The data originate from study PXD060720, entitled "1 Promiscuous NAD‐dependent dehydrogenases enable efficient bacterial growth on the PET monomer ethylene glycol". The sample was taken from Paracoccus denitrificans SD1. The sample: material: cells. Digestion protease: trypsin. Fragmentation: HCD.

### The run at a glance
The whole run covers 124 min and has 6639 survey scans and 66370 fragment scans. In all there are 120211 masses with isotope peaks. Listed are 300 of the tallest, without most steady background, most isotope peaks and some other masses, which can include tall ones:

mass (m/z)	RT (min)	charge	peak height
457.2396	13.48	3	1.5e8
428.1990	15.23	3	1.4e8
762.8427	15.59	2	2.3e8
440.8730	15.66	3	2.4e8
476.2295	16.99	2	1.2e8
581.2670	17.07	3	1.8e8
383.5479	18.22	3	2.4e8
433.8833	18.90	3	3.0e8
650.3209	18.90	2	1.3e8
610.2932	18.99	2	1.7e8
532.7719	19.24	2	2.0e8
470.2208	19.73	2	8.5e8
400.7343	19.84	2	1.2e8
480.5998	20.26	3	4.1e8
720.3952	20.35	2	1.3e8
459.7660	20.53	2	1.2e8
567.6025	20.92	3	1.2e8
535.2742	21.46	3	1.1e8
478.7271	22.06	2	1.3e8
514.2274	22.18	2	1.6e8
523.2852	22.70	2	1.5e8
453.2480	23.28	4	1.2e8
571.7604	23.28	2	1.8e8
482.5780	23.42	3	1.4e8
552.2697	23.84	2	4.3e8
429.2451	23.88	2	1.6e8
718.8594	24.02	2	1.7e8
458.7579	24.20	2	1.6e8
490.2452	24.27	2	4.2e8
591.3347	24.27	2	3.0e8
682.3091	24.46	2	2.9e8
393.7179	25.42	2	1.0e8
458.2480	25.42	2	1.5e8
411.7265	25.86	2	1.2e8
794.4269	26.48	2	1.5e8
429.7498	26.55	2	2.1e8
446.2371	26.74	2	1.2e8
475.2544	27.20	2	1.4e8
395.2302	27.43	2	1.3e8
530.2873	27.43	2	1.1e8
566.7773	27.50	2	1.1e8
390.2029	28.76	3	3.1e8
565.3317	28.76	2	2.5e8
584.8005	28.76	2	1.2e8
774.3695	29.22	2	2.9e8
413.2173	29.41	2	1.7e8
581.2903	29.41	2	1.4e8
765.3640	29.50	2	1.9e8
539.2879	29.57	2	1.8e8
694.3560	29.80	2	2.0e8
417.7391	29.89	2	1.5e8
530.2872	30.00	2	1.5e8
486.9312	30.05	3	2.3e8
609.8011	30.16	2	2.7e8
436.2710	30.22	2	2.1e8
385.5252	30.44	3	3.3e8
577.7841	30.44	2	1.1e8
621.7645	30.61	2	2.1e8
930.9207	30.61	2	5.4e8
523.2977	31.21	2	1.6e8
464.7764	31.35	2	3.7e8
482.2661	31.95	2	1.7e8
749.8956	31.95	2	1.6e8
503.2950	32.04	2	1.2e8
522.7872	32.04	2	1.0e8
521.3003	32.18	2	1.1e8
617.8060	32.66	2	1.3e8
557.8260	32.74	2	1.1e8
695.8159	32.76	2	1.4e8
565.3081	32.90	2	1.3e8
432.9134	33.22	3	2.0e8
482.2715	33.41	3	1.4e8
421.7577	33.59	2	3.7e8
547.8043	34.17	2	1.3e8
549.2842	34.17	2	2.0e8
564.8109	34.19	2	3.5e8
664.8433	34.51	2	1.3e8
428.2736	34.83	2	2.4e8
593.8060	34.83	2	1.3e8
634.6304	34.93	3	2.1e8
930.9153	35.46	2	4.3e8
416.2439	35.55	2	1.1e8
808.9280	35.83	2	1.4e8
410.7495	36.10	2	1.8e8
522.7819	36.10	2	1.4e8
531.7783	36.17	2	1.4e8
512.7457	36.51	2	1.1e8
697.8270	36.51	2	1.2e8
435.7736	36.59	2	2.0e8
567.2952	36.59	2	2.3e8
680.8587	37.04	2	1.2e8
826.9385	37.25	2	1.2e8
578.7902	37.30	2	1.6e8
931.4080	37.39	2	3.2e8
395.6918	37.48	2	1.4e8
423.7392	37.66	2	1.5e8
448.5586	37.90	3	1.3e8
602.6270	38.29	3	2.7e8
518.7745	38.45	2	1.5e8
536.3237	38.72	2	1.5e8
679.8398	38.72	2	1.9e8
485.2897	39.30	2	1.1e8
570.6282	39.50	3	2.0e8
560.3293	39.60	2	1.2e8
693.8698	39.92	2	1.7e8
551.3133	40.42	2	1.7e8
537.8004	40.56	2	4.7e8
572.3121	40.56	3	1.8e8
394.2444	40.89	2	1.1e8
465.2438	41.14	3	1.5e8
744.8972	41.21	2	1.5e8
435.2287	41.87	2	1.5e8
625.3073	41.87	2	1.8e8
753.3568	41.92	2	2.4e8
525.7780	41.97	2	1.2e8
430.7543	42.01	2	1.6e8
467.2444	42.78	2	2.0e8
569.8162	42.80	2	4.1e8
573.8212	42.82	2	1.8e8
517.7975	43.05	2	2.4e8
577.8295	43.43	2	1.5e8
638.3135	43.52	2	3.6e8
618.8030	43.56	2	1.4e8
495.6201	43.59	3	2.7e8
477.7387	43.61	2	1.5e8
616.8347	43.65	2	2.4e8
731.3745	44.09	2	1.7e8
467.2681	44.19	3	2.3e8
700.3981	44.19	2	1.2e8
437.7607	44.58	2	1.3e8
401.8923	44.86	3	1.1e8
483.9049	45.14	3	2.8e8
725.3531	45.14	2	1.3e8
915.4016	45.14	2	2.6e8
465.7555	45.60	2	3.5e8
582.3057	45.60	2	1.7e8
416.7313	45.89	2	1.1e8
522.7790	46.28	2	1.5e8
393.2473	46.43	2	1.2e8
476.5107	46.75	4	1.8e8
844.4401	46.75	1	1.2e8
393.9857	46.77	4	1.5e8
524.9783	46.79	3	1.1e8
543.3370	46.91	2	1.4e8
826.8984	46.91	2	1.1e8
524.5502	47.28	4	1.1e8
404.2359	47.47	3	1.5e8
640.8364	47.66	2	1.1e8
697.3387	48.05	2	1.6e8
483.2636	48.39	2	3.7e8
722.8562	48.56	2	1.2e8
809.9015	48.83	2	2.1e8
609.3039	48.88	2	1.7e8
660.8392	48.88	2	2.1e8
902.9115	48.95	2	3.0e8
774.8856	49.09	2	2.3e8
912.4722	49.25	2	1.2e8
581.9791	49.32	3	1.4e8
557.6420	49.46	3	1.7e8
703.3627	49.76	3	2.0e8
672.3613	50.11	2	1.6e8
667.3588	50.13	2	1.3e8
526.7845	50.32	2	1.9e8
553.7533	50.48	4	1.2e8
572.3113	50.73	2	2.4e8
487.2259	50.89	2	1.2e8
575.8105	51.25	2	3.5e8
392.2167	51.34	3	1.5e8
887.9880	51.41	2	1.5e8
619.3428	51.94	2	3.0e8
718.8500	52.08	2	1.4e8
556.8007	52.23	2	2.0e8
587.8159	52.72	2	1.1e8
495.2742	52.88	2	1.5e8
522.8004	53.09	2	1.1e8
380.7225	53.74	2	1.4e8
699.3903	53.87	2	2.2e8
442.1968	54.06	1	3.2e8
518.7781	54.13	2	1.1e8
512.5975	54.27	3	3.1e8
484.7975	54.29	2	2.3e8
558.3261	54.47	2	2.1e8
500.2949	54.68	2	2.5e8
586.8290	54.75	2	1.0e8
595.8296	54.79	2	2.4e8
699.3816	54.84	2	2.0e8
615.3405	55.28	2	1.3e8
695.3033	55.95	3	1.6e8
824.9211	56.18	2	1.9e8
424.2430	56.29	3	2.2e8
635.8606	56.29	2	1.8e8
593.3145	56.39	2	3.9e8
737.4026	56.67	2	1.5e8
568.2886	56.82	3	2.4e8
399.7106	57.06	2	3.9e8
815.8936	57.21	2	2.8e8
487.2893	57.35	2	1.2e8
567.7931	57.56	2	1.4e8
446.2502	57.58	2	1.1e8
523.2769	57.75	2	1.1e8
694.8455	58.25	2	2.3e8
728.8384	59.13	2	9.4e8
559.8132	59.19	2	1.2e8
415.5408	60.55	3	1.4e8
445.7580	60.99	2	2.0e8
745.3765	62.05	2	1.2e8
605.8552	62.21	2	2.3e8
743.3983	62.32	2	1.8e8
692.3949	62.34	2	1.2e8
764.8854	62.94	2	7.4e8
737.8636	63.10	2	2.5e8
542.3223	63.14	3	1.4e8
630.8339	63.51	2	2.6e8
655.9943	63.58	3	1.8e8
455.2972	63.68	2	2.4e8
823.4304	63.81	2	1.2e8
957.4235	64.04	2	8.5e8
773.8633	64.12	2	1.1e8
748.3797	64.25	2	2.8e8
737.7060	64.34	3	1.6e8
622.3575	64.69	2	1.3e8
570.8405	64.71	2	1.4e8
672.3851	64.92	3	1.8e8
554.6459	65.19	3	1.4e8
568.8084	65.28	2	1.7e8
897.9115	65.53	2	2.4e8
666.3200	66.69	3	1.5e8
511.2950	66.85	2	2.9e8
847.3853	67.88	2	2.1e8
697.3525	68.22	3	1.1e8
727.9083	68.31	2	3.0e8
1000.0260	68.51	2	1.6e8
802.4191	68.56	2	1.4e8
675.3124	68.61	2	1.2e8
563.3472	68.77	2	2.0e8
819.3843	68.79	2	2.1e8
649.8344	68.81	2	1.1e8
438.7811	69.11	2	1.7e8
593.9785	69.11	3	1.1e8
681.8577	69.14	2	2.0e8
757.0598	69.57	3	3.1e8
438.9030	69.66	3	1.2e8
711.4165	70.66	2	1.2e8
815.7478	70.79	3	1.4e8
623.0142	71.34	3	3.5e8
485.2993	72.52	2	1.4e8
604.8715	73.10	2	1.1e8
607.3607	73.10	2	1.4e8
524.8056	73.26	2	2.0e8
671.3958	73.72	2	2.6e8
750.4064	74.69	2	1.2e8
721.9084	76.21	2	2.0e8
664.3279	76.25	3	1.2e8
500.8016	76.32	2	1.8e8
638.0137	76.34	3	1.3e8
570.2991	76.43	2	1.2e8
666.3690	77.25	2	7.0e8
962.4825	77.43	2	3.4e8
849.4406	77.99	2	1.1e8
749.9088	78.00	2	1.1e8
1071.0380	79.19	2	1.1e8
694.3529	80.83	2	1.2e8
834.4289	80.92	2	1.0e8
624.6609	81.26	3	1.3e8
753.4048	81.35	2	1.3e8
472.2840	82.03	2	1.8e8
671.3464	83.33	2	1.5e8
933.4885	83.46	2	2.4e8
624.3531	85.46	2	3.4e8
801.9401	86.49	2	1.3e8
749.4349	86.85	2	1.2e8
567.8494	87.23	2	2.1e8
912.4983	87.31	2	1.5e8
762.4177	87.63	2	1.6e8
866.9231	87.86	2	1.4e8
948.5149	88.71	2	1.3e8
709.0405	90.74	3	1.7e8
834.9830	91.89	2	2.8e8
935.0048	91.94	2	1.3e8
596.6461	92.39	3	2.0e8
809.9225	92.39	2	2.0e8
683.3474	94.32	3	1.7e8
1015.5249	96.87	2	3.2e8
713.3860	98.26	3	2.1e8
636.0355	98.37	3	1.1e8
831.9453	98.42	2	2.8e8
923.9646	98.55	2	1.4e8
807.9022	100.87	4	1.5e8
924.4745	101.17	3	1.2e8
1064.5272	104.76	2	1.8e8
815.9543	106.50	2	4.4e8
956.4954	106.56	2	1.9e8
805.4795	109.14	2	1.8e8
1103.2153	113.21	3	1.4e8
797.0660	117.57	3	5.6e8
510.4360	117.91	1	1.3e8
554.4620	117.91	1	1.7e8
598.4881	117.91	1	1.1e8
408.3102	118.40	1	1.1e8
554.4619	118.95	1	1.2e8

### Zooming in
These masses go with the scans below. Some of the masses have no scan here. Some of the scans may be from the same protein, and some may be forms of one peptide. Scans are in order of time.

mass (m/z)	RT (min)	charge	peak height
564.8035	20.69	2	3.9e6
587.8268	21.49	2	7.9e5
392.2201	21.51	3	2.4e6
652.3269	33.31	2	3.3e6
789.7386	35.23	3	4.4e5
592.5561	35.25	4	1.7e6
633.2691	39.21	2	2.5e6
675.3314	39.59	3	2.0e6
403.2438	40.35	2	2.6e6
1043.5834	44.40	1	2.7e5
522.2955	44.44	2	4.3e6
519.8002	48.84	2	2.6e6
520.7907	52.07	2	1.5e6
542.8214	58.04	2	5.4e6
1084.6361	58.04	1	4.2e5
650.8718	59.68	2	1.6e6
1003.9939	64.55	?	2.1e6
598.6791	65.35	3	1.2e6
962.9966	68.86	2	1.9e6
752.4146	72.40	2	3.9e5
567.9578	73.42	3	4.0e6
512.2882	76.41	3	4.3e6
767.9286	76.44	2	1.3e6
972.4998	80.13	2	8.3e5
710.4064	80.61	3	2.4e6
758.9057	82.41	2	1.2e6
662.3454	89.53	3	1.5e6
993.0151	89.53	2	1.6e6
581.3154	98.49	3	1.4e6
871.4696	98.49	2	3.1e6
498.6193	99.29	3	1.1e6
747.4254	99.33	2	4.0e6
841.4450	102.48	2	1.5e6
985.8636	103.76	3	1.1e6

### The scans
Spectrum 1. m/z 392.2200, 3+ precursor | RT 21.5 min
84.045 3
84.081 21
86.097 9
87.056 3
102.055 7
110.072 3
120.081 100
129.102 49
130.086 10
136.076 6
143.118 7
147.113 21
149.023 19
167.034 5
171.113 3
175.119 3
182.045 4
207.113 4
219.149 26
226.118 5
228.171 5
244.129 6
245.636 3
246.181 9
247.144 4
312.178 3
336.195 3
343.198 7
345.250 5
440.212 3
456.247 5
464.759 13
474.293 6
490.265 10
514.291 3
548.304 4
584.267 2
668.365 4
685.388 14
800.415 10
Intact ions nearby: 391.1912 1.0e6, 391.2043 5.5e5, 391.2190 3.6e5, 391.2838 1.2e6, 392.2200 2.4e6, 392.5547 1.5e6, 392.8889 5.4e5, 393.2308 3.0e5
Fragment annotation: 147.113 = y1 +K, 246.181 = y2 +V, 345.250 = y3 +V, 474.293 = y4 +E, 685.388 = y6 +PN, 343.198 = y6++, 800.415 = y7 +D, 464.759 = y8++ +K, 514.291 = y9++ +V, 247.144 = b2 +FV, 490.265 = b4 +KD, 245.636 = b4++, 129.102 = y1-H2O, 130.086 = y1-NH3, 228.171 = y2-H2O, 668.365 = y6-NH3, 456.247 = y8-NH3++, 219.149 = a2, 244.129 = KD internal, 440.212 = PNEV internal, 84.045 = Imm-E-H2O, 84.081 = Imm-K-NH3, 87.056 = Imm-N, 102.055 = Imm-E, 120.081 = Imm-F
Proposed peptide: FVKDPNEVVK
Chance of being right: 99%
Protein: Small ribosomal subunit protein bS1 (Pden_4458, A1BAH8)

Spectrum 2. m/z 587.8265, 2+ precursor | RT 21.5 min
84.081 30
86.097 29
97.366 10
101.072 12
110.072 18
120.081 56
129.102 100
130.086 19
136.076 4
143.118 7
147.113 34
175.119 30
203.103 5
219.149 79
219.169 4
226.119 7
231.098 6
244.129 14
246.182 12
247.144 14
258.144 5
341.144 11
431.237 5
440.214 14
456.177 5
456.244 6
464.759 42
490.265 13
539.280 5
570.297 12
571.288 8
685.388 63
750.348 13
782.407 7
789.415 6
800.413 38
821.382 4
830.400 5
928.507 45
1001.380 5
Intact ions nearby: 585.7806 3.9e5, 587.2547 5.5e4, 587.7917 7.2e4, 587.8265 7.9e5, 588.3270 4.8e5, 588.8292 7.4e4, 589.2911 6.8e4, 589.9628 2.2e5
The same neutral mass as scan 1, in a different charge state and at about the same time. Recurring here: scan 1's b2, b4, y1, y2, y6, y7 and y8++.
Fragment annotation: 147.113 = y1 +K, 246.182 = y2 +V, 685.388 = y6, 800.413 = y7 +D, 928.507 = y8 +K, 464.759 = y8++, 247.144 = b2 +FV, 490.265 = b4 +KD, 830.400 = b7 +PNE, 129.102 = y1-H2O, 130.086 = y1-NH3, 782.407 = y7-H2O, 456.244 = y8-NH3++, 570.297 = b5-NH3, 219.149 = a2, 244.129 = KD internal, 341.144 = PNE internal, 440.214 = PNEV internal, 539.280 = PNEVV internal, 84.081 = Imm-K-NH3, 120.081 = Imm-F
Proposed peptide: FVKDPNEVVK
Chance of being right: 99%
Protein: Small ribosomal subunit protein bS1 (Pden_4458, A1BAH8)

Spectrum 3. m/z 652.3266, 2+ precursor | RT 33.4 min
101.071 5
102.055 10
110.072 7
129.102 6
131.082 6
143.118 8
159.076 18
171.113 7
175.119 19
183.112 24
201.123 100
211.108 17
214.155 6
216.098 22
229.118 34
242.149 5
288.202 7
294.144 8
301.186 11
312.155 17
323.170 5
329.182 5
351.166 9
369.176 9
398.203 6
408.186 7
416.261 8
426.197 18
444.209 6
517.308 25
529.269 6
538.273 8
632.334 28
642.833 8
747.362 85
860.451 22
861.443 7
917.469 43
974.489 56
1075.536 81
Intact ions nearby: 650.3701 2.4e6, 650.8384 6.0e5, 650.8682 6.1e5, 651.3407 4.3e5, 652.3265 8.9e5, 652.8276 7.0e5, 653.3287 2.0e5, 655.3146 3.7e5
Fragment annotation: 175.119 = y1 +R, 288.202 = y2 +L, 416.261 = y3 +Q, 517.308 = y4 +T, 632.334 = y5 +D, 747.362 = y6 +D, 860.451 = y7 +L, 917.469 = y8 +G, 974.489 = y9 +G, 1075.536 = y10 +T, 538.273 = y10++, 229.118 = b2 +EV, 444.209 = b5 +TGG, 529.269 = y10-H2O++, 211.108 = b2-H2O, 312.155 = b3-H2O, 369.176 = b4-H2O, 426.197 = b5-H2O, 102.055 = a1, 201.123 = a2, 131.082 = TG-CO internal, 143.118 = GL-CO internal, 159.076 = TG internal, 171.113 = GL internal, 214.155 = QL-CO internal, 216.098 = TGG internal, 242.149 = QL internal, 329.182 = TGGL internal, 101.071 = Imm-Q
Proposed peptide: EVTGGLDDTQLR
Chance of being right: 99%
Protein: Small ribosomal subunit protein bS1 (Pden_4458, A1BAH8)

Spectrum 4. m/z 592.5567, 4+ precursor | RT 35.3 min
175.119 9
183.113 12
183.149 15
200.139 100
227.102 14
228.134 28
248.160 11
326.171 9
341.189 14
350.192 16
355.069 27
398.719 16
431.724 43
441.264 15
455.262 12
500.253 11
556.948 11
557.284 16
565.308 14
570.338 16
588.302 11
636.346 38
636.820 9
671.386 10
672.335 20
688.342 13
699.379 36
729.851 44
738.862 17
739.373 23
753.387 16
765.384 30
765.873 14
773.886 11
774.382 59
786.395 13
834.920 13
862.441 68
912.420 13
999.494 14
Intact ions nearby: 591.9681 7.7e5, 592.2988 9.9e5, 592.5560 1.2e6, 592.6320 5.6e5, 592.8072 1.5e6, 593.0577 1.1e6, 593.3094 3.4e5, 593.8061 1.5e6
Fragment annotation: 175.119 = y1 +R, 565.308 = y5, 636.346 = y6 +A, 765.384 = y7 +E, 862.441 = y8 +P, 431.724 = y8++, 999.494 = y9 +H, 500.253 = y9++, 636.820 = y12++ +SSV, 672.335 = y13++ +A, 729.851 = y14++ +D, 786.395 = y15++ +L, 834.920 = y16++ +P, 556.948 = y16+++, 570.338 = b5, 699.379 = b6 +E, 350.192 = b6++, 398.719 = b7++ +P, 455.262 = b8++ +L, 753.387 = b14++, 341.189 = b6-H2O++, 671.386 = a6, 588.302 = precursor-NH3++++, 227.102 = EP internal, 228.134 = GVA internal, 326.171 = PLD internal, 557.284 = y16+++ isotope
Proposed peptide: IRDGKEPLDASSVHPEAYGVAR
Chance of being right: 99%
Protein: Small ribosomal subunit protein bS1 (Pden_4458, A1BAH8)

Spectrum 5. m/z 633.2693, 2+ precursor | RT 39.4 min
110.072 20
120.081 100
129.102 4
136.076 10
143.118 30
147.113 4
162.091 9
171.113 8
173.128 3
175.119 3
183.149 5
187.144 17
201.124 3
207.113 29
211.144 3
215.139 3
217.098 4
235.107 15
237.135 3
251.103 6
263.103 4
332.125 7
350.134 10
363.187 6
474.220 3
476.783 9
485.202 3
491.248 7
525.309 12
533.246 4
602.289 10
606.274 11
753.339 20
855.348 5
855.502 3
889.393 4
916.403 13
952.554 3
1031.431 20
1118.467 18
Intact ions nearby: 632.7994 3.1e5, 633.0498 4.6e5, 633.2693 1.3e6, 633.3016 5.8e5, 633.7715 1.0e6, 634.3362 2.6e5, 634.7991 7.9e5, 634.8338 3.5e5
Fragment annotation: 147.113 = y1 +K, 363.187 = y3 +SE, 491.248 = y4 +Q, 606.274 = y5 +D, 753.339 = y6 +F, 916.403 = y7 +Y, 1031.431 = y8 +D, 1118.467 = y9 +S, 235.107 = b2 +FS, 350.134 = b3 +D, 129.102 = y1-H2O, 474.220 = y4-NH3, 217.098 = b2-H2O, 332.125 = b3-H2O, 207.113 = a2, 263.103 = FD internal, 120.081 = Imm-F, 136.076 = Imm-Y
Proposed peptide: FSDYFDQSEK
Chance of being right: 99%
Protein: Small ribosomal subunit protein bS1 (Pden_4458, A1BAH8)

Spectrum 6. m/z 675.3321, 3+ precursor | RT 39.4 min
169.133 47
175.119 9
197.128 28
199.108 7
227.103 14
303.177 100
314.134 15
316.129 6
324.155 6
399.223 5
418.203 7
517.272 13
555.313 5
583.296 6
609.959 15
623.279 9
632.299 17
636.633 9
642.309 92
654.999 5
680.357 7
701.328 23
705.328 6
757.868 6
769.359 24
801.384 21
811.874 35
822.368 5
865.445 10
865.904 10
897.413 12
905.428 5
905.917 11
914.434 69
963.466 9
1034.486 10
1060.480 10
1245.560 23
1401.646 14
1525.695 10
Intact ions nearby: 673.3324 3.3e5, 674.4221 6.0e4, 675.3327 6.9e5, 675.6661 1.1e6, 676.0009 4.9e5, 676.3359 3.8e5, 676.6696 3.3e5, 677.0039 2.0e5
Fragment annotation: 175.119 = y1 +R, 303.177 = y2 +Q, 418.203 = y3 +D, 517.272 = y4 +V, 632.299 = y5 +D, 769.359 = y6 +H, 897.413 = y7 +Q, 1060.480 = y8 +Y, 1245.560 = y10 +GQ, 623.279 = y10++, 1401.646 = y12 +GV, 701.328 = y12++, 757.868 = y13++ +I, 801.384 = y14++ +S, 865.904 = y15++ +E, 914.434 = y16++ +P, 609.959 = y16+++, 642.309 = y17+++ +P, 197.128 = b2 +VP, 680.357 = b7, 905.428 = y16-H2O++, 905.917 = y16-NH3++, 169.133 = a2, 199.108 = PE-CO internal, 227.103 = PE internal, 314.134 = PES internal, 324.155 = PPE internal
Proposed peptide: VPPESIGVGQYQHDVDQR
Chance of being right: 99%
Protein: Small ribosomal subunit protein bS1 (Pden_4458, A1BAH8)

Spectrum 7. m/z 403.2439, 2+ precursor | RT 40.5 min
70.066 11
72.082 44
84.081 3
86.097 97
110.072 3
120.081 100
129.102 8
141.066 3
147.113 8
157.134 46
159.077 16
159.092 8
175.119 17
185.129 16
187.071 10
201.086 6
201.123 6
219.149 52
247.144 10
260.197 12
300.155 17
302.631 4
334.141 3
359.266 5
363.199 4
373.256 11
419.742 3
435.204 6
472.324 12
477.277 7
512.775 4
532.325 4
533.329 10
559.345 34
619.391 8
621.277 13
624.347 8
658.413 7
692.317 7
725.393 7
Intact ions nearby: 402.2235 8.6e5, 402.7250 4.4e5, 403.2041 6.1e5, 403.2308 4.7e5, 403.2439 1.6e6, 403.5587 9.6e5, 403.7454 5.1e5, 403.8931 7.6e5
Fragment annotation: 147.113 = y1 +K, 260.197 = y2 +L, 359.266 = y3 +V, 559.345 = y5 +AE, 658.413 = y6 +V, 247.144 = b2 +FV, 129.102 = y1-H2O, 219.149 = a2, 201.086 = AE internal, 300.155 = VAE internal, 72.082 = Imm-V, 84.081 = Imm-K-NH3, 86.097 = Imm-L/I, 120.081 = Imm-F
Proposed peptide: FVAEVLK
Chance of being right: 99%
Protein: Small ribosomal subunit protein bS1 (Pden_4458, A1BAH8)

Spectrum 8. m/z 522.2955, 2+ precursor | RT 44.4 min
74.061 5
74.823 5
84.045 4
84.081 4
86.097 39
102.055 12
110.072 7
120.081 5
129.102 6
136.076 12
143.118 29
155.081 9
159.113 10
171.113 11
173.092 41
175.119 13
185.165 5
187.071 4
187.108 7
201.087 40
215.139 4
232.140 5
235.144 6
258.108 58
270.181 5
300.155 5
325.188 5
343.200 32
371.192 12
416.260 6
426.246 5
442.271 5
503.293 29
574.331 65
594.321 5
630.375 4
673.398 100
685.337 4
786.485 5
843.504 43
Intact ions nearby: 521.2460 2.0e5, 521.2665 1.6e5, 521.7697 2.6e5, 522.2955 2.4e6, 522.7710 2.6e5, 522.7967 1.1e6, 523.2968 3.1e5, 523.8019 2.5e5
Fragment annotation: 175.119 = y1 +R, 232.140 = y2 +G, 416.260 = y4 +AL, 503.293 = y5 +S, 574.331 = y6 +A, 673.398 = y7 +V, 786.485 = y8 +I, 843.504 = y9 +G, 201.087 = b2 +AE, 258.108 = b3 +G, 371.192 = b4 +I, 173.092 = a2, 343.200 = a4, 143.118 = GI-CO internal, 171.113 = GI internal, 187.071 = EG internal, 270.181 = GIV internal, 300.155 = EGI internal, 84.045 = Imm-E-H2O, 86.097 = Imm-L/I, 102.055 = Imm-E
Proposed peptide: AEGIVASALGR
Chance of being right: 99%
Protein: Small ribosomal subunit protein bS1 (Pden_4458, A1BAH8)

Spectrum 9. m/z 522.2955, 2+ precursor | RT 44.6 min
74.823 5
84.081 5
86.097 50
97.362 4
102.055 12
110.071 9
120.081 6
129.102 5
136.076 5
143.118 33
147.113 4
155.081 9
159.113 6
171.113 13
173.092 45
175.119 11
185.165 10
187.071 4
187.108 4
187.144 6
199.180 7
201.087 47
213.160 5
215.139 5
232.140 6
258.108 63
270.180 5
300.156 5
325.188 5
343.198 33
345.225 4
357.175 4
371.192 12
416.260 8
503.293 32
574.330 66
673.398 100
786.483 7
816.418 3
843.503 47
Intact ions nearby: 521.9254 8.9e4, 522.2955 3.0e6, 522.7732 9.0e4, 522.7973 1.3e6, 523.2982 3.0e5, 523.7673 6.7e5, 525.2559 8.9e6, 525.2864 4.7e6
The same precursor as scan 8 and at about the same time. The peaks in common include scan 8's y1, y2, y4, y5, y6, y7, y8 and y9.
Fragment annotation: 175.119 = y1 +R, 232.140 = y2 +G, 345.225 = y3 +L, 416.260 = y4 +A, 503.293 = y5 +S, 574.330 = y6 +A, 673.398 = y7 +V, 786.483 = y8 +I, 843.503 = y9 +G, 201.087 = b2 +AE, 258.108 = b3 +G, 371.192 = b4 +I, 173.092 = a2, 343.198 = a4, 143.118 = GI-CO internal, 171.113 = GI internal, 185.165 = IV-CO internal, 187.071 = EG internal, 213.160 = IV internal, 270.180 = GIV internal, 300.156 = EGI internal, 86.097 = Imm-L/I, 102.055 = Imm-E
Proposed peptide: AEGIVASALGR
Chance of being right: 99%
Protein: Small ribosomal subunit protein bS1 (Pden_4458, A1BAH8)

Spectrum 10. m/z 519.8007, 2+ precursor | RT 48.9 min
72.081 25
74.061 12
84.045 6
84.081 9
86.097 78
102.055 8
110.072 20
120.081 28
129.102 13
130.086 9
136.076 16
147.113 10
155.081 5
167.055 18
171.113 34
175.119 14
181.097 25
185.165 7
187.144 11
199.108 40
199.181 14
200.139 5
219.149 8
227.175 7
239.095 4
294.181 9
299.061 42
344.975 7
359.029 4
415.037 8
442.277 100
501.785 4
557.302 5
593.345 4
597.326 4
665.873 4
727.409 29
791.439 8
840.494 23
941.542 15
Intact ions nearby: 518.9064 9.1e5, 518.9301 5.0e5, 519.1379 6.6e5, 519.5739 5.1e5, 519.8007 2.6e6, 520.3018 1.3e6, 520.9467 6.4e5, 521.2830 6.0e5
Fragment annotation: 175.119 = y1 +R, 442.277 = y4 +PGI, 557.302 = y5 +D, 727.409 = y7 +GL, 840.494 = y8 +I, 941.542 = y9 +T, 199.108 = b2 +PT, 597.326 = b6, 181.097 = b2-H2O, 294.181 = b3-H2O, 171.113 = a2, 155.081 = PG internal, 74.061 = Imm-T, 86.097 = Imm-L/I
Proposed peptide: PTIGLDPGIR
Chance of being right: 99%
Protein: Small ribosomal subunit protein bS1 (Pden_4458, A1BAH8)

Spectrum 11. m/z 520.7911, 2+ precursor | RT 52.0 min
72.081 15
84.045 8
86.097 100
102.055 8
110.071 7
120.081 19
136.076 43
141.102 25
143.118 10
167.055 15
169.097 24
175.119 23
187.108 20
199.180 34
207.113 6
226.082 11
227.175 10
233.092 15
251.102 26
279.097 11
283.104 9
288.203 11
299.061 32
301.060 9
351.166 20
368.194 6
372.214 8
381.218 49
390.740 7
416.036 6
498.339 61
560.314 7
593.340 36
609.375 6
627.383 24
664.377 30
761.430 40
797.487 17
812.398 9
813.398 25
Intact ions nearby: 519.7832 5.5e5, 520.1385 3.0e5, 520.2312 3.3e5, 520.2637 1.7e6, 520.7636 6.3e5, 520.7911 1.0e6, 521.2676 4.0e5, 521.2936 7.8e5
Fragment annotation: 175.119 = y1 +R, 288.203 = y2 +L, 498.339 = y4 +PL, 627.383 = y5 +E, 797.487 = y7 +GL, 609.375 = y5-H2O, 226.082 = b2-H2O, 283.104 = b3-H2O, 102.055 = a1, 84.045 = Imm-E-H2O, 86.097 = Imm-L/I
Proposed peptide: ENGLEPLLR
Chance of being right: 99%
Protein: Small ribosomal subunit protein bS1 (Pden_4458, A1BAH8)

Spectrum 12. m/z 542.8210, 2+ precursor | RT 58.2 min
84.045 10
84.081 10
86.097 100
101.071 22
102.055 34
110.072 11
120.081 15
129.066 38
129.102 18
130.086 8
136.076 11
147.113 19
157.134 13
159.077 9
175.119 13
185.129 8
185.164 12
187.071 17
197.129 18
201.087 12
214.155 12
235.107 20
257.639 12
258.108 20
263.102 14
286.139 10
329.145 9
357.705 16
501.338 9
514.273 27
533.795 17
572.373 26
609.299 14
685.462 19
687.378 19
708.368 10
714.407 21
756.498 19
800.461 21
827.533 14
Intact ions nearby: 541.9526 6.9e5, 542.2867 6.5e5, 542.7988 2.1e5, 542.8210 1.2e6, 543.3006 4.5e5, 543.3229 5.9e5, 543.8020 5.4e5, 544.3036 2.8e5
Fragment annotation: 147.113 = y1 +K, 501.338 = y5, 572.373 = y6 +A, 685.462 = y7 +L, 756.498 = y8 +A, 827.533 = y9 +A, 129.066 = b2 +GA, 258.108 = b3 +E, 329.145 = b4 +A, 129.102 = y1-H2O, 130.086 = y1-NH3, 708.368 = b9-H2O, 101.071 = a2, 157.134 = AL-CO internal, 185.129 = AL internal, 201.087 = AE internal, 84.045 = Imm-E-H2O, 84.081 = Imm-K-NH3, 86.097 = Imm-L/I, 102.055 = Imm-E
Proposed peptide: GAEAALAAAIVK
Chance of being right: 99%
Protein: Small ribosomal subunit protein bS1 (Pden_4458, A1BAH8)

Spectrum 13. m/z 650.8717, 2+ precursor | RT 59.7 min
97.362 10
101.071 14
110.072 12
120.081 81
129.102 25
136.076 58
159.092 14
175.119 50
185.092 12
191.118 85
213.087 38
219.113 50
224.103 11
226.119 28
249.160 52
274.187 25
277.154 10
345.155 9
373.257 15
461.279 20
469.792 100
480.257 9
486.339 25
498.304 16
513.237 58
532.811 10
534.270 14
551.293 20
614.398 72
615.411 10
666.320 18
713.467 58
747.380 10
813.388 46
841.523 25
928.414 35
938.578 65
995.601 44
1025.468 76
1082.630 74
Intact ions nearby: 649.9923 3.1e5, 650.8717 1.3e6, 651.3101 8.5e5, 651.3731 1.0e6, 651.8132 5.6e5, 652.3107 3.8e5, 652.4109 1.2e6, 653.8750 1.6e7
Fragment annotation: 175.119 = y1 +R, 274.187 = y2 +V, 373.257 = y3 +V, 486.339 = y4 +L, 614.398 = y5 +Q, 713.467 = y6 +V, 841.523 = y7 +Q, 938.578 = y8 +P, 469.792 = y8++, 995.601 = y9 +G, 498.304 = y9++, 1082.630 = y10 +S, 219.113 = b2 +AF, 461.279 = y8-NH3++, 532.811 = y10-H2O++, 345.155 = b4-H2O, 191.118 = a2, 226.119 = PQ internal, 101.071 = Imm-Q, 120.081 = Imm-F
Proposed peptide: AFSGPQVQLVVR
Chance of being right: 99%
Protein: ABC transporter related protein (Pden_5048, A1BC64)

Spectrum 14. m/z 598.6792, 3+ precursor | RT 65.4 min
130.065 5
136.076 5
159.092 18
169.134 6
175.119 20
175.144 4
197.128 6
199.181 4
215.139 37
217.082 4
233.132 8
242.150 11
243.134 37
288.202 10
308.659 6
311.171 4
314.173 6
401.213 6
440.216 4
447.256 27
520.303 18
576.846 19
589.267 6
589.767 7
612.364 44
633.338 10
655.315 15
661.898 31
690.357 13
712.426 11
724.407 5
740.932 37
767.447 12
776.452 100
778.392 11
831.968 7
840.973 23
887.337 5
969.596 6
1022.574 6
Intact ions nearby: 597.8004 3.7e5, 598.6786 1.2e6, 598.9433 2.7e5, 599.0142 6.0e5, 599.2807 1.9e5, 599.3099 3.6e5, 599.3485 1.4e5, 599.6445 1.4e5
Fragment annotation: 175.119 = y1 +R, 401.213 = y3 +PE, 520.303 = y10++, 576.846 = y11++ +L, 612.364 = y12++ +A, 661.898 = y13++ +V, 712.426 = y14++ +T, 740.932 = y15++ +G, 776.452 = y16++ +A, 840.973 = y17++ +E, 243.134 = b2 +IE, 314.173 = b3 +A, 724.407 = y6-NH3, 1022.574 = y10-NH3, 767.447 = y16-H2O++, 831.968 = y17-H2O++, 215.139 = a2, 242.150 = ALG internal
Proposed peptide: IEAGTVALGAGLALRPER
Chance of being right: 99%
Protein: ABC transporter related protein (Pden_5048, A1BC64)

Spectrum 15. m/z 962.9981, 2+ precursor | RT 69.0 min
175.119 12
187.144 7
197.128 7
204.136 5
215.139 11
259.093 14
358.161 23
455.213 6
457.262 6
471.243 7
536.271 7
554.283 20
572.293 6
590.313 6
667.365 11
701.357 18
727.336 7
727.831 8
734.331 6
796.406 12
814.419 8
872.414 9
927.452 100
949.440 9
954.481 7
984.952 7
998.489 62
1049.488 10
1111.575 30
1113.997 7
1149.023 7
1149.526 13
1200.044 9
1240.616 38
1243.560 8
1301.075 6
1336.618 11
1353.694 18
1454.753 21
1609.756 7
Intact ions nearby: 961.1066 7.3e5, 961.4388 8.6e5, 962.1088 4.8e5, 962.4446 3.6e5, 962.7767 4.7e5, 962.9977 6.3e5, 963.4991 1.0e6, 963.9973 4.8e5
Fragment annotation: 175.119 = y1 +R, 701.357 = y7, 927.452 = y9 +PE, 998.489 = y10 +A, 1111.575 = y11 +I, 1240.616 = y12 +E, 1353.694 = y13 +I, 1454.753 = y14 +T, 259.093 = b2 +EE, 358.161 = b3 +V, 471.243 = b4 +L, 572.293 = b5 +T, 814.419 = b7 +IE, 554.283 = b5-H2O, 667.365 = b6-H2O, 796.406 = b7-H2O, 954.481 = precursor-NH3++, 187.144 = LT-CO internal, 197.128 = LT-H2O internal, 215.139 = LT internal, 457.262 = LTIE internal
Proposed peptide: EEVLTIEIAPEPETGAAR
Chance of being right: 99%
Protein: Small ribosomal subunit protein bS1 (Pden_4458, A1BAH8)

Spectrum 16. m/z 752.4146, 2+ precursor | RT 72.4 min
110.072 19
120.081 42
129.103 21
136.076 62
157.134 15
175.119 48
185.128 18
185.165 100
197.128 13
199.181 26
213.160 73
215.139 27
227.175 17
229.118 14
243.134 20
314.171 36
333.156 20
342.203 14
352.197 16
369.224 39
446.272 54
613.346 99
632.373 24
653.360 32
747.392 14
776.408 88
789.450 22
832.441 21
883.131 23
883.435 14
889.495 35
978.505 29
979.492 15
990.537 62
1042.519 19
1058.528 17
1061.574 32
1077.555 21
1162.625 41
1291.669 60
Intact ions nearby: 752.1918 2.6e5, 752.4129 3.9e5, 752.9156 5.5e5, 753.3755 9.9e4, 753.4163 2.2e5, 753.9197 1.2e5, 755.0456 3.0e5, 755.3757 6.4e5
Fragment annotation: 175.119 = y1 +R, 369.224 = y3 +PP, 613.346 = y5 +PF, 776.408 = y6 +Y, 889.495 = y7 +L, 990.537 = y8 +T, 1061.574 = y9 +A, 1162.625 = y10 +T, 1291.669 = y11 +E, 213.160 = b2 +LV, 342.203 = b3 +E, 352.197 = y3-NH3, 185.165 = a2, 197.128 = TL-H2O internal, 215.139 = TL internal, 229.118 = VE internal, 120.081 = Imm-F, 136.076 = Imm-Y
Proposed peptide: LVETATLYPFPPR
Chance of being right: 99%
Protein: Small ribosomal subunit protein bS1 (Pden_4458, A1BAH8)

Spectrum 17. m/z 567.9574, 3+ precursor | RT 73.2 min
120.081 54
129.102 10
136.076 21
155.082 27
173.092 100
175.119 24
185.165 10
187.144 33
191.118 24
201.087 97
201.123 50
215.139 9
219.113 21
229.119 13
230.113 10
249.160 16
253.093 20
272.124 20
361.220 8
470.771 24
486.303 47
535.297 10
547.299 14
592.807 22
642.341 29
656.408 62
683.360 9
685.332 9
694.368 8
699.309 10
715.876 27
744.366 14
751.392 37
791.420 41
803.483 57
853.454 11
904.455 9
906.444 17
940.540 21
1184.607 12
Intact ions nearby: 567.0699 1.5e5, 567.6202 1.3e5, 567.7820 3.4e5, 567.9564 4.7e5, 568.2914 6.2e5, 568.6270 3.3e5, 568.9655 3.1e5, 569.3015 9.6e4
Fragment annotation: 175.119 = y1 +R, 486.303 = y4 +PTI, 656.408 = y6 +GL, 803.483 = y7 +F, 940.540 = y8 +H, 470.771 = y8++, 535.297 = y9++ +E, 1184.607 = y10 +D, 592.807 = y10++, 642.341 = y11++ +V, 715.876 = y12++ +F, 751.392 = y13++ +A, 201.087 = b2 +AE, 272.124 = b3 +A, 173.092 = a2, 187.144 = TI-CO internal, 191.118 = AF-CO internal, 215.139 = TI internal, 219.113 = AF internal, 120.081 = Imm-F
Proposed peptide: AEAFVDEHFGLPTIR
Chance of being right: 99%
Protein: Small ribosomal subunit protein bS1 (Pden_4458, A1BAH8)

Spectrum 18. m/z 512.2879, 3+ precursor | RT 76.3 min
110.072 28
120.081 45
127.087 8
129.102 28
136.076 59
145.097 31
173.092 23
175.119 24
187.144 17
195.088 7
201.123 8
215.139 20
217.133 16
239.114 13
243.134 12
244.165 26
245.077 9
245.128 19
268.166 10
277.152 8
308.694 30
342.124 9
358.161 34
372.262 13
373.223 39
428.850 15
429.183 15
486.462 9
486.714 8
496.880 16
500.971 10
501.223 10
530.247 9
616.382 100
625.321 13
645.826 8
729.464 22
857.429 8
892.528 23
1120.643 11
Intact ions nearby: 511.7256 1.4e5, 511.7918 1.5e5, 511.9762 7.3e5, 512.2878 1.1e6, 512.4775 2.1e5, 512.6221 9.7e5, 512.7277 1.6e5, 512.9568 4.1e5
Fragment annotation: 244.165 = y2 +PK, 372.262 = y3 +K, 616.382 = y5 +PF, 308.694 = y5++, 729.464 = y6 +L, 892.528 = y7 +Y, 1120.643 = y9 +DI, 173.092 = b2 +AT, 530.247 = b5 +LED, 129.102 = y1-H2O, 268.166 = b3-H2O, 625.321 = b6-H2O, 145.097 = a2, 187.144 = TL-CO internal, 215.139 = TL internal, 217.133 = PF-CO internal, 243.134 = LE internal, 245.077 = ED internal, 245.128 = PF internal, 277.152 = IY internal, 358.161 = LED internal, 373.223 = PFK internal, 120.081 = Imm-F, 136.076 = Imm-Y
Proposed peptide: ATLEDIYLPFKPK
Chance of being right: 99%
Protein: Small ribosomal subunit protein bS1 (Pden_4458, A1BAH8)

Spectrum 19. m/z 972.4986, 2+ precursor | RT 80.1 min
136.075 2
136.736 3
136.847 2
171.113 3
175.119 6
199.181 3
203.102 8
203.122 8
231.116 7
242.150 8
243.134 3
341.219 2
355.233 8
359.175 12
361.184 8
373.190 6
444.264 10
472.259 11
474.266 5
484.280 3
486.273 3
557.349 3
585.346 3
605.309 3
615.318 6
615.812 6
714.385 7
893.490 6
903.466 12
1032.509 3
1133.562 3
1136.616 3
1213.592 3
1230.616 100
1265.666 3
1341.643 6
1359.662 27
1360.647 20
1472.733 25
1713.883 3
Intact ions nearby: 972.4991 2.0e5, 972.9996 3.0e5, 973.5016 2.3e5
Fragment annotation: 175.119 = y1 +R, 361.184 = y3 +GE, 474.266 = y4 +I, 605.309 = y5 +M, 903.466 = y8 +GQI, 1032.509 = y9 +E, 1133.562 = y10 +T, 1230.616 = y11 +P, 615.812 = y11++, 1359.662 = y12 +E, 1472.733 = y13 +L, 1713.883 = y16 +AGL, 231.116 = b2 +MV, 359.175 = b4 +AG, 472.259 = b5 +L, 585.346 = b6 +L, 714.385 = b7 +E, 1213.592 = y11-NH3, 1341.643 = y12-H2O, 203.122 = a2, 444.264 = a5, 557.349 = a6, 171.113 = VA internal, 242.150 = QI internal, 243.134 = LE internal, 341.219 = VAGL internal, 355.233 = AGLL internal, 373.190 = QIM internal, 486.273 = QIMI internal
Proposed peptide: MVAGLLEPTEGQIMIGER
Chance of being right: 99%
Protein: ABC transporter related protein (Pden_5048, A1BC64)

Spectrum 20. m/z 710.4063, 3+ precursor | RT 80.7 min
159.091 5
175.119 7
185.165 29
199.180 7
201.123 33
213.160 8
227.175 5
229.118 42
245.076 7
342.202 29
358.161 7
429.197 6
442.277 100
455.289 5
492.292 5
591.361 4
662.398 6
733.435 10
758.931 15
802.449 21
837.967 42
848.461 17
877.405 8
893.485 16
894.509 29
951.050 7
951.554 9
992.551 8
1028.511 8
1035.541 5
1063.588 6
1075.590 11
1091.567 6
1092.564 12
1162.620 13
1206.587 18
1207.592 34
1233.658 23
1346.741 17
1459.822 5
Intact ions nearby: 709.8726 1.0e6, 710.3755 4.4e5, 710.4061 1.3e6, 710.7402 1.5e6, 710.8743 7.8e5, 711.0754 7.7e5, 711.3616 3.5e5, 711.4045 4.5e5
Fragment annotation: 175.119 = y1 +R, 442.277 = y4 +PGI, 758.931 = y15++, 802.449 = y16++ +S, 837.967 = y17++ +A, 894.509 = y18++ +L, 951.050 = y19++ +L, 229.118 = b2 +DL, 342.202 = b3 +L, 455.289 = b4 +L, 1459.822 = b15, 201.123 = a2, 199.180 = LL-CO internal, 227.175 = LL internal, 951.554 = y19++ isotope
Proposed peptide: DLLLASPAGPRPTIGLDPGIR
Chance of being right: 90%
Protein: Small ribosomal subunit protein bS1 (Pden_4458, A1BAH8)
Apparently also in the isolation window: VIDGWDAAVFVAR (2+), giving 213.160 = b2, 492.292 = y4, 591.361 = y5, 662.398 = y6, 733.435 = y7, 848.461 = y8, 1091.567 = y10, 1206.587 = y11

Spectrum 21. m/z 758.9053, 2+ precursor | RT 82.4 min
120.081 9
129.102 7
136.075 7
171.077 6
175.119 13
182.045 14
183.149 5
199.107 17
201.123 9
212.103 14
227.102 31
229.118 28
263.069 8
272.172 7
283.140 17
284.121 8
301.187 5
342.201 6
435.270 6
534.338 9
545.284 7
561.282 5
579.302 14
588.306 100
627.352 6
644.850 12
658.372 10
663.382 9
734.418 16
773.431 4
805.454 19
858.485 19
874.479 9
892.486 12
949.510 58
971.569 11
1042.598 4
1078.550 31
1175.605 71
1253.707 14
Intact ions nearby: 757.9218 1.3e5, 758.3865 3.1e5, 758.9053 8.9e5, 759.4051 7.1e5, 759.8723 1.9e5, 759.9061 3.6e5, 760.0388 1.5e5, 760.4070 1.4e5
Fragment annotation: 175.119 = y1 +R, 435.270 = y3 +FL, 534.338 = y4 +V, 663.382 = y5 +E, 734.418 = y6 +A, 805.454 = y7 +A, 892.486 = y8 +S, 949.510 = y9 +G, 1078.550 = y10 +E, 1175.605 = y11 +P, 588.306 = y11++, 644.850 = y12++ +L, 229.118 = b2 +LD, 342.201 = b3 +L, 874.479 = y8-H2O, 579.302 = y11-H2O++, 201.123 = a2, 199.107 = PE-CO internal, 227.102 = PE internal, 284.121 = PEG internal, 120.081 = Imm-F
Proposed peptide: LDLPEGSAAEVFLR
Chance of being right: 99%
Protein: ABC transporter related protein (Pden_5048, A1BC64)

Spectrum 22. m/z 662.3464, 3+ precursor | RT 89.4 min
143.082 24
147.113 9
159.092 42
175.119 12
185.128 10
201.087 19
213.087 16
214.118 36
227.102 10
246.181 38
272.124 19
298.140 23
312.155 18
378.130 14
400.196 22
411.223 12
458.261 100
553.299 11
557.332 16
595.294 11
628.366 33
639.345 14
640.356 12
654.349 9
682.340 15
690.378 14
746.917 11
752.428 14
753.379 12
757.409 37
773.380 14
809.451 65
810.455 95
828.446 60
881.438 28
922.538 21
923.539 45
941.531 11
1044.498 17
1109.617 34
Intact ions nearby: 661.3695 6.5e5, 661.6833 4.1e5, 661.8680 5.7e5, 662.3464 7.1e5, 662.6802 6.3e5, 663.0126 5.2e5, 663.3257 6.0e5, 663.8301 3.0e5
Fragment annotation: 147.113 = y1 +K, 246.181 = y2 +V, 458.261 = y4 +PD, 557.332 = y5 +V, 628.366 = y6 +A, 757.409 = y7 +E, 828.446 = y8 +A, 941.531 = y9 +L, 143.082 = b2 +AA, 272.124 = b3 +E, 682.340 = b7, 753.379 = b8 +A, 881.438 = b10 +AG, 1044.498 = b11 +Y, 654.349 = a7, 185.128 = AL internal, 201.087 = AE internal, 213.087 = PD internal, 227.102 = EP internal, 298.140 = AEP internal, 312.155 = VPD internal, 411.223 = PEAL internal, 553.299 = PEALAA internal
Proposed peptide: AAEPEALAAGYLAEAVPDVK
Chance of being right: 99%
Protein: Small ribosomal subunit protein bS1 (Pden_4458, A1BAH8)

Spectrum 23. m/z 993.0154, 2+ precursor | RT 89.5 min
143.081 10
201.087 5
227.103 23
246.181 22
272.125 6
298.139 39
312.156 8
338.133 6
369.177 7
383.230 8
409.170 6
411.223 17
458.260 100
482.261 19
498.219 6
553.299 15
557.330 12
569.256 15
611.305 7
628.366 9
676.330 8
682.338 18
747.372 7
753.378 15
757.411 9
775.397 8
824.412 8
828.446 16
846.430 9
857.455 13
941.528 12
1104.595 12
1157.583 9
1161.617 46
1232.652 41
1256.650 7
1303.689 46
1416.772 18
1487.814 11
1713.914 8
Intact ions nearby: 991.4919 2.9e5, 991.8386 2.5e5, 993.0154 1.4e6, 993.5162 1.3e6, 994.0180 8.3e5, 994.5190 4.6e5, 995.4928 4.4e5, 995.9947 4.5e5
Same neutral mass as scan 22, in a different charge state and at about the same time. The peaks in common include that scan's b8, y2, y4, y5, y6, y7, y8 and y9.
Fragment annotation: 246.181 = y2 +VK, 458.260 = y4 +PD, 557.330 = y5 +V, 628.366 = y6 +A, 757.411 = y7 +E, 828.446 = y8 +A, 941.528 = y9 +L, 1104.595 = y10 +Y, 1161.617 = y11 +G, 1232.652 = y12 +A, 1303.689 = y13 +A, 1416.772 = y14 +L, 1487.814 = y15 +A, 1713.914 = y17 +PE, 857.455 = y17++, 143.081 = b2 +AA, 272.125 = b3 +E, 369.177 = b4 +P, 498.219 = b5 +E, 569.256 = b6 +A, 682.338 = b7 +L, 753.378 = b8 +A, 824.412 = b9 +A, 1157.583 = b12 +GYL, 201.087 = AE internal, 227.103 = EP internal, 298.139 = AEP internal, 312.156 = VPD internal, 411.223 = PEAL internal, 482.261 = PEALA internal, 553.299 = PEALAA internal
Proposed peptide: AAEPEALAAGYLAEAVPDVK
Chance of being right: 99%
Protein: Small ribosomal subunit protein bS1 (Pden_4458, A1BAH8)

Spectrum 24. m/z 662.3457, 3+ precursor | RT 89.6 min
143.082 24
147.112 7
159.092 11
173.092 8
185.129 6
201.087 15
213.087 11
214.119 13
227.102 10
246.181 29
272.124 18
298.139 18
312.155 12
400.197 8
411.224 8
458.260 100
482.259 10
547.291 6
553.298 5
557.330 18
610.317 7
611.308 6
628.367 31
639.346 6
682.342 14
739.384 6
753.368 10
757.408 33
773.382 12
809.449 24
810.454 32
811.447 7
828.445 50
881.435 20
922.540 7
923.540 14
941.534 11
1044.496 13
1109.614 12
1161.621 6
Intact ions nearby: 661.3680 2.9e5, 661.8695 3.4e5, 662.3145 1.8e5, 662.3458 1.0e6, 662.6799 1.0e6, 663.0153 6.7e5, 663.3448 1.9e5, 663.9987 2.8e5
The same neutral mass as scan 23, in a different charge state and at about the same time. The peaks in common include scan 23's y2, y4, y5, y6, y7, y8, y9 and y11.
Fragment annotation: 147.112 = y1 +K, 246.181 = y2 +V, 458.260 = y4 +PD, 557.330 = y5 +V, 628.367 = y6 +A, 757.408 = y7 +E, 828.445 = y8 +A, 941.534 = y9 +L, 1161.621 = y11 +GY, 143.082 = b2 +AA, 272.124 = b3 +E, 682.342 = b7, 881.435 = b10 +AAG, 1044.496 = b11 +Y, 173.092 = AE-CO internal, 185.129 = AL internal, 201.087 = AE internal, 213.087 = PD internal, 227.102 = EP internal, 298.139 = AEP internal, 312.155 = VPD internal, 411.224 = PEAL internal, 482.259 = PEALA internal, 553.298 = PEALAA internal
Proposed peptide: AAEPEALAAGYLAEAVPDVK
Chance of being right: 99%
Protein: Small ribosomal subunit protein bS1 (Pden_4458, A1BAH8)

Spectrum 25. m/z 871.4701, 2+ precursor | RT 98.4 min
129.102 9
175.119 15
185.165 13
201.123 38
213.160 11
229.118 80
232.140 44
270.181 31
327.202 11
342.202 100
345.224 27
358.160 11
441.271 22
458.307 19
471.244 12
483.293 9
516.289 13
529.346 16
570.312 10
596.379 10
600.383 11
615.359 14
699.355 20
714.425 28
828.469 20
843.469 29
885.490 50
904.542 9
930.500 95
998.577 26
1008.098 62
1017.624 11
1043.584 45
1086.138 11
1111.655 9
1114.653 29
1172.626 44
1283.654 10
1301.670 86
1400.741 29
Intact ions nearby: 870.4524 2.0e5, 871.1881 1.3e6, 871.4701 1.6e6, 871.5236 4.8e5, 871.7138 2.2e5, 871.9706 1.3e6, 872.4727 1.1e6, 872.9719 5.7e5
Fragment annotation: 175.119 = y1 +R, 232.140 = y2 +G, 345.224 = y3 +L, 458.307 = y4 +L, 529.346 = y5 +A, 600.383 = y6 +A, 714.425 = y7 +N, 843.469 = y8 +E, 930.500 = y9 +S, 1043.584 = y10 +L, 1172.626 = y11 +E, 1301.670 = y12 +E, 1400.741 = y13 +V, 229.118 = b2 +DI, 342.202 = b3 +L, 441.271 = b4 +V, 570.312 = b5 +E, 699.355 = b6 +E, 1283.654 = y12-H2O, 201.123 = a2, 185.165 = LV-CO internal, 213.160 = LV internal, 358.160 = VEE internal, 471.244 = LVEE internal
Proposed peptide: DILVEELSENAALLGR
Chance of being right: 99%
Protein: Small ribosomal subunit protein bS1 (Pden_4458, A1BAH8)
Apparently also in the isolation window: GVLLGGVPGVRPANVLIIGGGVVGAAAAR (3+), giving 270.181 = b3, 516.289 = y6, 596.379 = b7, 615.359 = y7, 828.469 = y10, 885.490 = y11, 998.577 = y12, 1111.655 = y13

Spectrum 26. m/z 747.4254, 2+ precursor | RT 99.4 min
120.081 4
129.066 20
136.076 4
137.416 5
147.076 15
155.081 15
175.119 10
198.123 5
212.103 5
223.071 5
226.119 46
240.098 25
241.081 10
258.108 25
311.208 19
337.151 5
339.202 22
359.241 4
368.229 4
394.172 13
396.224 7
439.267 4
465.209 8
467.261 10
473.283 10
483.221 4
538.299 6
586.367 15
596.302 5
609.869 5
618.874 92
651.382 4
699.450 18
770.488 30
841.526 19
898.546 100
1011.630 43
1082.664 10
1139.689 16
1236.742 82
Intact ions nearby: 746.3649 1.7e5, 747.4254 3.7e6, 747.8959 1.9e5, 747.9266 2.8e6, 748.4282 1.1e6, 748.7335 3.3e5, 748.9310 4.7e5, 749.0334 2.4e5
Fragment annotation: 175.119 = y1 +R, 359.241 = y3 +AL, 473.283 = y4 +N, 586.367 = y5 +L, 699.450 = y6 +L, 770.488 = y7 +A, 841.526 = y8 +A, 898.546 = y9 +G, 1011.630 = y10 +L, 1082.664 = y11 +A, 1139.689 = y12 +G, 1236.742 = y13 +P, 618.874 = y13++, 258.108 = b2 +EQ, 483.221 = b5 +PGA, 596.302 = b6 +L, 240.098 = b2-H2O, 241.081 = b2-NH3, 337.151 = b3-H2O, 394.172 = b4-H2O, 465.209 = b5-H2O, 129.066 = GA internal, 155.081 = PG internal, 198.123 = QP-CO internal, 226.119 = QP internal, 339.202 = PGAL internal, 396.224 = PGALG internal, 467.261 = PGALGA internal
Proposed peptide: EQPGALGAALLNALR
Chance of being right: 99%
Protein: Small ribosomal subunit protein bS1 (Pden_4458, A1BAH8)

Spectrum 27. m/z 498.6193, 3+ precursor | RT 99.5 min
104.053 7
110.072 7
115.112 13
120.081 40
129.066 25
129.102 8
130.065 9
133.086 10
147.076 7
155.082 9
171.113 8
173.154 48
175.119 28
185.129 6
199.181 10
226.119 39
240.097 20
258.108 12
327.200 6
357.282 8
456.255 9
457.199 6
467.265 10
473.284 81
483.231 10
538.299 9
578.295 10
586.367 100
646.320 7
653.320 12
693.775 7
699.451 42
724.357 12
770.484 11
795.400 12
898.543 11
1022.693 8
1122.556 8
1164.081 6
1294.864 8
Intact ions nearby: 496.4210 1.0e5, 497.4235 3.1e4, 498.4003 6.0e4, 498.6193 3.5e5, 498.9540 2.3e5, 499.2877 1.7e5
The same neutral mass as scan 26, at another charge and at about the same time. Shared peaks include scan 26's b2, y1, y4, y5, y6, y7 and y9.
Fragment annotation: 175.119 = y1 +R, 473.284 = y4 +NAL, 586.367 = y5 +L, 699.451 = y6 +L, 770.484 = y7 +A, 898.543 = y9 +GA, 258.108 = b2 +EQ, 653.320 = b7, 724.357 = b8 +A, 795.400 = b9 +A, 456.255 = y4-NH3, 240.097 = b2-H2O, 578.295 = b6-H2O, 129.066 = GA internal, 155.082 = PG internal, 171.113 = LG internal, 185.129 = AL internal, 226.119 = QP internal
Proposed peptide: EQPGALGAALLNALR
Chance of being right: 99%
Protein: Small ribosomal subunit protein bS1 (Pden_4458, A1BAH8)

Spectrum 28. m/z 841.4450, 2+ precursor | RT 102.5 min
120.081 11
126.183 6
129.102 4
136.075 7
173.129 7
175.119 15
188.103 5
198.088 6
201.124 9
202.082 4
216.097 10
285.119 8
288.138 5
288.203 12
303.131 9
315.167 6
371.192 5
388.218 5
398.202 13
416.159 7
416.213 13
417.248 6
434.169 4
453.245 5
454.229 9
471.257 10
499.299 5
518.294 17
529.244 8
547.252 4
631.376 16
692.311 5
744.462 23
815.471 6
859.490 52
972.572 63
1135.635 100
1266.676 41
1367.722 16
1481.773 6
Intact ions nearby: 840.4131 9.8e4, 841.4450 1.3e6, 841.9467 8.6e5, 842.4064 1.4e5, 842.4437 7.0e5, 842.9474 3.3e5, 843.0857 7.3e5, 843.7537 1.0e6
Fragment annotation: 175.119 = y1 +R, 288.203 = y2 +L, 417.248 = y3 +E, 518.294 = y4 +T, 631.376 = y5 +L, 744.462 = y6 +L, 859.490 = y7 +D, 972.572 = y8 +I, 1135.635 = y9 +Y, 1266.676 = y10 +M, 1367.722 = y11 +T, 1481.773 = y12 +N, 201.124 = b2 +LS, 315.167 = b3 +N, 416.213 = b4 +T, 547.252 = b5 +M, 398.202 = b4-H2O, 529.244 = b5-H2O, 692.311 = b6-H2O, 173.129 = a2, 388.218 = a4, 188.103 = NT-CO internal, 198.088 = NT-H2O internal, 202.082 = SN internal, 216.097 = NT internal, 285.119 = SNT-H2O internal, 303.131 = SNT internal, 434.169 = SNTM internal, 136.075 = Imm-Y
Proposed peptide: LSNTMYIDLLTELR
Chance of being right: 99%
Protein: Small ribosomal subunit protein bS1 (Pden_4458, A1BAH8)

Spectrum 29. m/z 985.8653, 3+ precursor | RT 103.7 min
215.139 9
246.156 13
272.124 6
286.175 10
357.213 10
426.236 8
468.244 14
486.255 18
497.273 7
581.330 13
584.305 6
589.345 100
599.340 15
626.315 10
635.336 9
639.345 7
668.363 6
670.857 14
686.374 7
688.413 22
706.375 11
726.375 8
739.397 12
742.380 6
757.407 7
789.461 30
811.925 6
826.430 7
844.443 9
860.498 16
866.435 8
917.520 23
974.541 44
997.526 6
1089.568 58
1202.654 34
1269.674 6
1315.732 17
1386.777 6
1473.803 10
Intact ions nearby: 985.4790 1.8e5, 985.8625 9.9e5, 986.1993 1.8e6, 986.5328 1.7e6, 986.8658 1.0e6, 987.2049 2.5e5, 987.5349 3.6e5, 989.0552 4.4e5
Fragment annotation: 246.156 = y2 +AR, 589.345 = y5 +PFV, 688.413 = y6 +V, 789.461 = y7 +T, 860.498 = y8 +A, 917.520 = y9 +G, 974.541 = y10 +G, 1089.568 = y11 +D, 1202.654 = y12 +L, 1315.732 = y13 +L, 1386.777 = y14 +A, 1473.803 = y15 +S, 215.139 = b2 +TI, 286.175 = b3 +A, 357.213 = b4 +A, 486.255 = b5 +E, 599.340 = b6 +I, 686.374 = b7 +S, 757.407 = b8 +A, 844.443 = b9 +S, 1269.674 = b13, 468.244 = b5-H2O, 581.330 = b6-H2O, 668.363 = b7-H2O, 739.397 = b8-H2O, 826.430 = b9-H2O, 272.124 = AAE internal, 426.236 = PTQV internal, 497.273 = PTQVA internal
Proposed peptide: TIAAEISASPTQVAAASALLDGGATVPFVAR
Chance of being right: 99%
Protein: Small ribosomal subunit protein bS1 (Pden_4458, A1BAH8)

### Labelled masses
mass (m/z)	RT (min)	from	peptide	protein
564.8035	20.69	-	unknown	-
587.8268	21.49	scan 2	FVKDPNEVVK	Small ribosomal subunit protein bS1 (A1BAH8)
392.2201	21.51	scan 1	FVKDPNEVVK	Small ribosomal subunit protein bS1 (A1BAH8)
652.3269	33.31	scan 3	EVTGGLDDTQLR	Small ribosomal subunit protein bS1 (A1BAH8)
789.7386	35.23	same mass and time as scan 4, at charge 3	IRDGKEPLDASSVHPEAYGVAR	Small ribosomal subunit protein bS1 (A1BAH8)
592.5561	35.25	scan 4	IRDGKEPLDASSVHPEAYGVAR	Small ribosomal subunit protein bS1 (A1BAH8)
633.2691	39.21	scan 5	FSDYFDQSEK	Small ribosomal subunit protein bS1 (A1BAH8)
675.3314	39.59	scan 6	VPPESIGVGQYQHDVDQR	Small ribosomal subunit protein bS1 (A1BAH8)
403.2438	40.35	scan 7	FVAEVLK	Small ribosomal subunit protein bS1 (A1BAH8)
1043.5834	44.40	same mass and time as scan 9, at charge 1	AEGIVASALGR	Small ribosomal subunit protein bS1 (A1BAH8)
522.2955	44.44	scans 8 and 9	AEGIVASALGR	Small ribosomal subunit protein bS1 (A1BAH8)
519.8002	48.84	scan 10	PTIGLDPGIR	Small ribosomal subunit protein bS1 (A1BAH8)
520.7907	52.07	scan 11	ENGLEPLLR	Small ribosomal subunit protein bS1 (A1BAH8)
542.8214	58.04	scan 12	GAEAALAAAIVK	Small ribosomal subunit protein bS1 (A1BAH8)
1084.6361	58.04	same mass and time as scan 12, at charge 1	GAEAALAAAIVK	Small ribosomal subunit protein bS1 (A1BAH8)
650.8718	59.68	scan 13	AFSGPQVQLVVR	ABC transporter related protein (A1BC64)
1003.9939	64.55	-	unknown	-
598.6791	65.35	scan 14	IEAGTVALGAGLALRPER	ABC transporter related protein (A1BC64)
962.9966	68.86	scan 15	EEVLTIEIAPEPETGAAR	Small ribosomal subunit protein bS1 (A1BAH8)
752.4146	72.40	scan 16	LVETATLYPFPPR	Small ribosomal subunit protein bS1 (A1BAH8)
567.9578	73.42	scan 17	AEAFVDEHFGLPTIR	Small ribosomal subunit protein bS1 (A1BAH8)
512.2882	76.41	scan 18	ATLEDIYLPFKPK	Small ribosomal subunit protein bS1 (A1BAH8)
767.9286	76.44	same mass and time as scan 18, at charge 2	ATLEDIYLPFKPK	Small ribosomal subunit protein bS1 (A1BAH8)
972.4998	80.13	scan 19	MVAGLLEPTEGQIMIGER	ABC transporter related protein (A1BC64)
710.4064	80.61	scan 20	DLLLASPAGPRPTIGLDPGIR	Small ribosomal subunit protein bS1 (A1BAH8)
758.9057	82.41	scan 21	LDLPEGSAAEVFLR	ABC transporter related protein (A1BC64)
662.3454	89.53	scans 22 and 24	AAEPEALAAGYLAEAVPDVK	Small ribosomal subunit protein bS1 (A1BAH8)
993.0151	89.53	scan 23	AAEPEALAAGYLAEAVPDVK	Small ribosomal subunit protein bS1 (A1BAH8)
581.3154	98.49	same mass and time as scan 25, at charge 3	DILVEELSENAALLGR	Small ribosomal subunit protein bS1 (A1BAH8)
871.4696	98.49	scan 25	DILVEELSENAALLGR	Small ribosomal subunit protein bS1 (A1BAH8)
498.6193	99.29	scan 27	EQPGALGAALLNALR	Small ribosomal subunit protein bS1 (A1BAH8)
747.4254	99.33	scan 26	EQPGALGAALLNALR	Small ribosomal subunit protein bS1 (A1BAH8)
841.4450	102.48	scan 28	LSNTMYIDLLTELR	Small ribosomal subunit protein bS1 (A1BAH8)
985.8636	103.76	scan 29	TIAAEISASPTQVAAASALLDGGATVPFVAR	Small ribosomal subunit protein bS1 (A1BAH8)

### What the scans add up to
- Scans 1, 2, 3, 4, 5, 6, 7, 8, 9, 10, 11, 12, 15, 16, 17, 18, 20, 22, 23, 24, 25, 26, 27, 28 and 29: 20 peptides of Small ribosomal subunit protein bS1 (Pden_4458, A1BAH8). These scans cover residues 13-43, 47-58, 102-114, 124-132, 139-158, 166-181, 207-216, 234-262, 284-297, 314-334, 348-360, 365-376, 396-402, 461-478, 557-578, 603-617, 688-697 and 754-768 of its 770 residues.
- Scans 13, 14, 19 and 21: 4 peptides of ABC transporter related protein (Pden_5048, A1BC64). These scans cover residues 48-65, 244-275 and 298-309 of its 353 residues.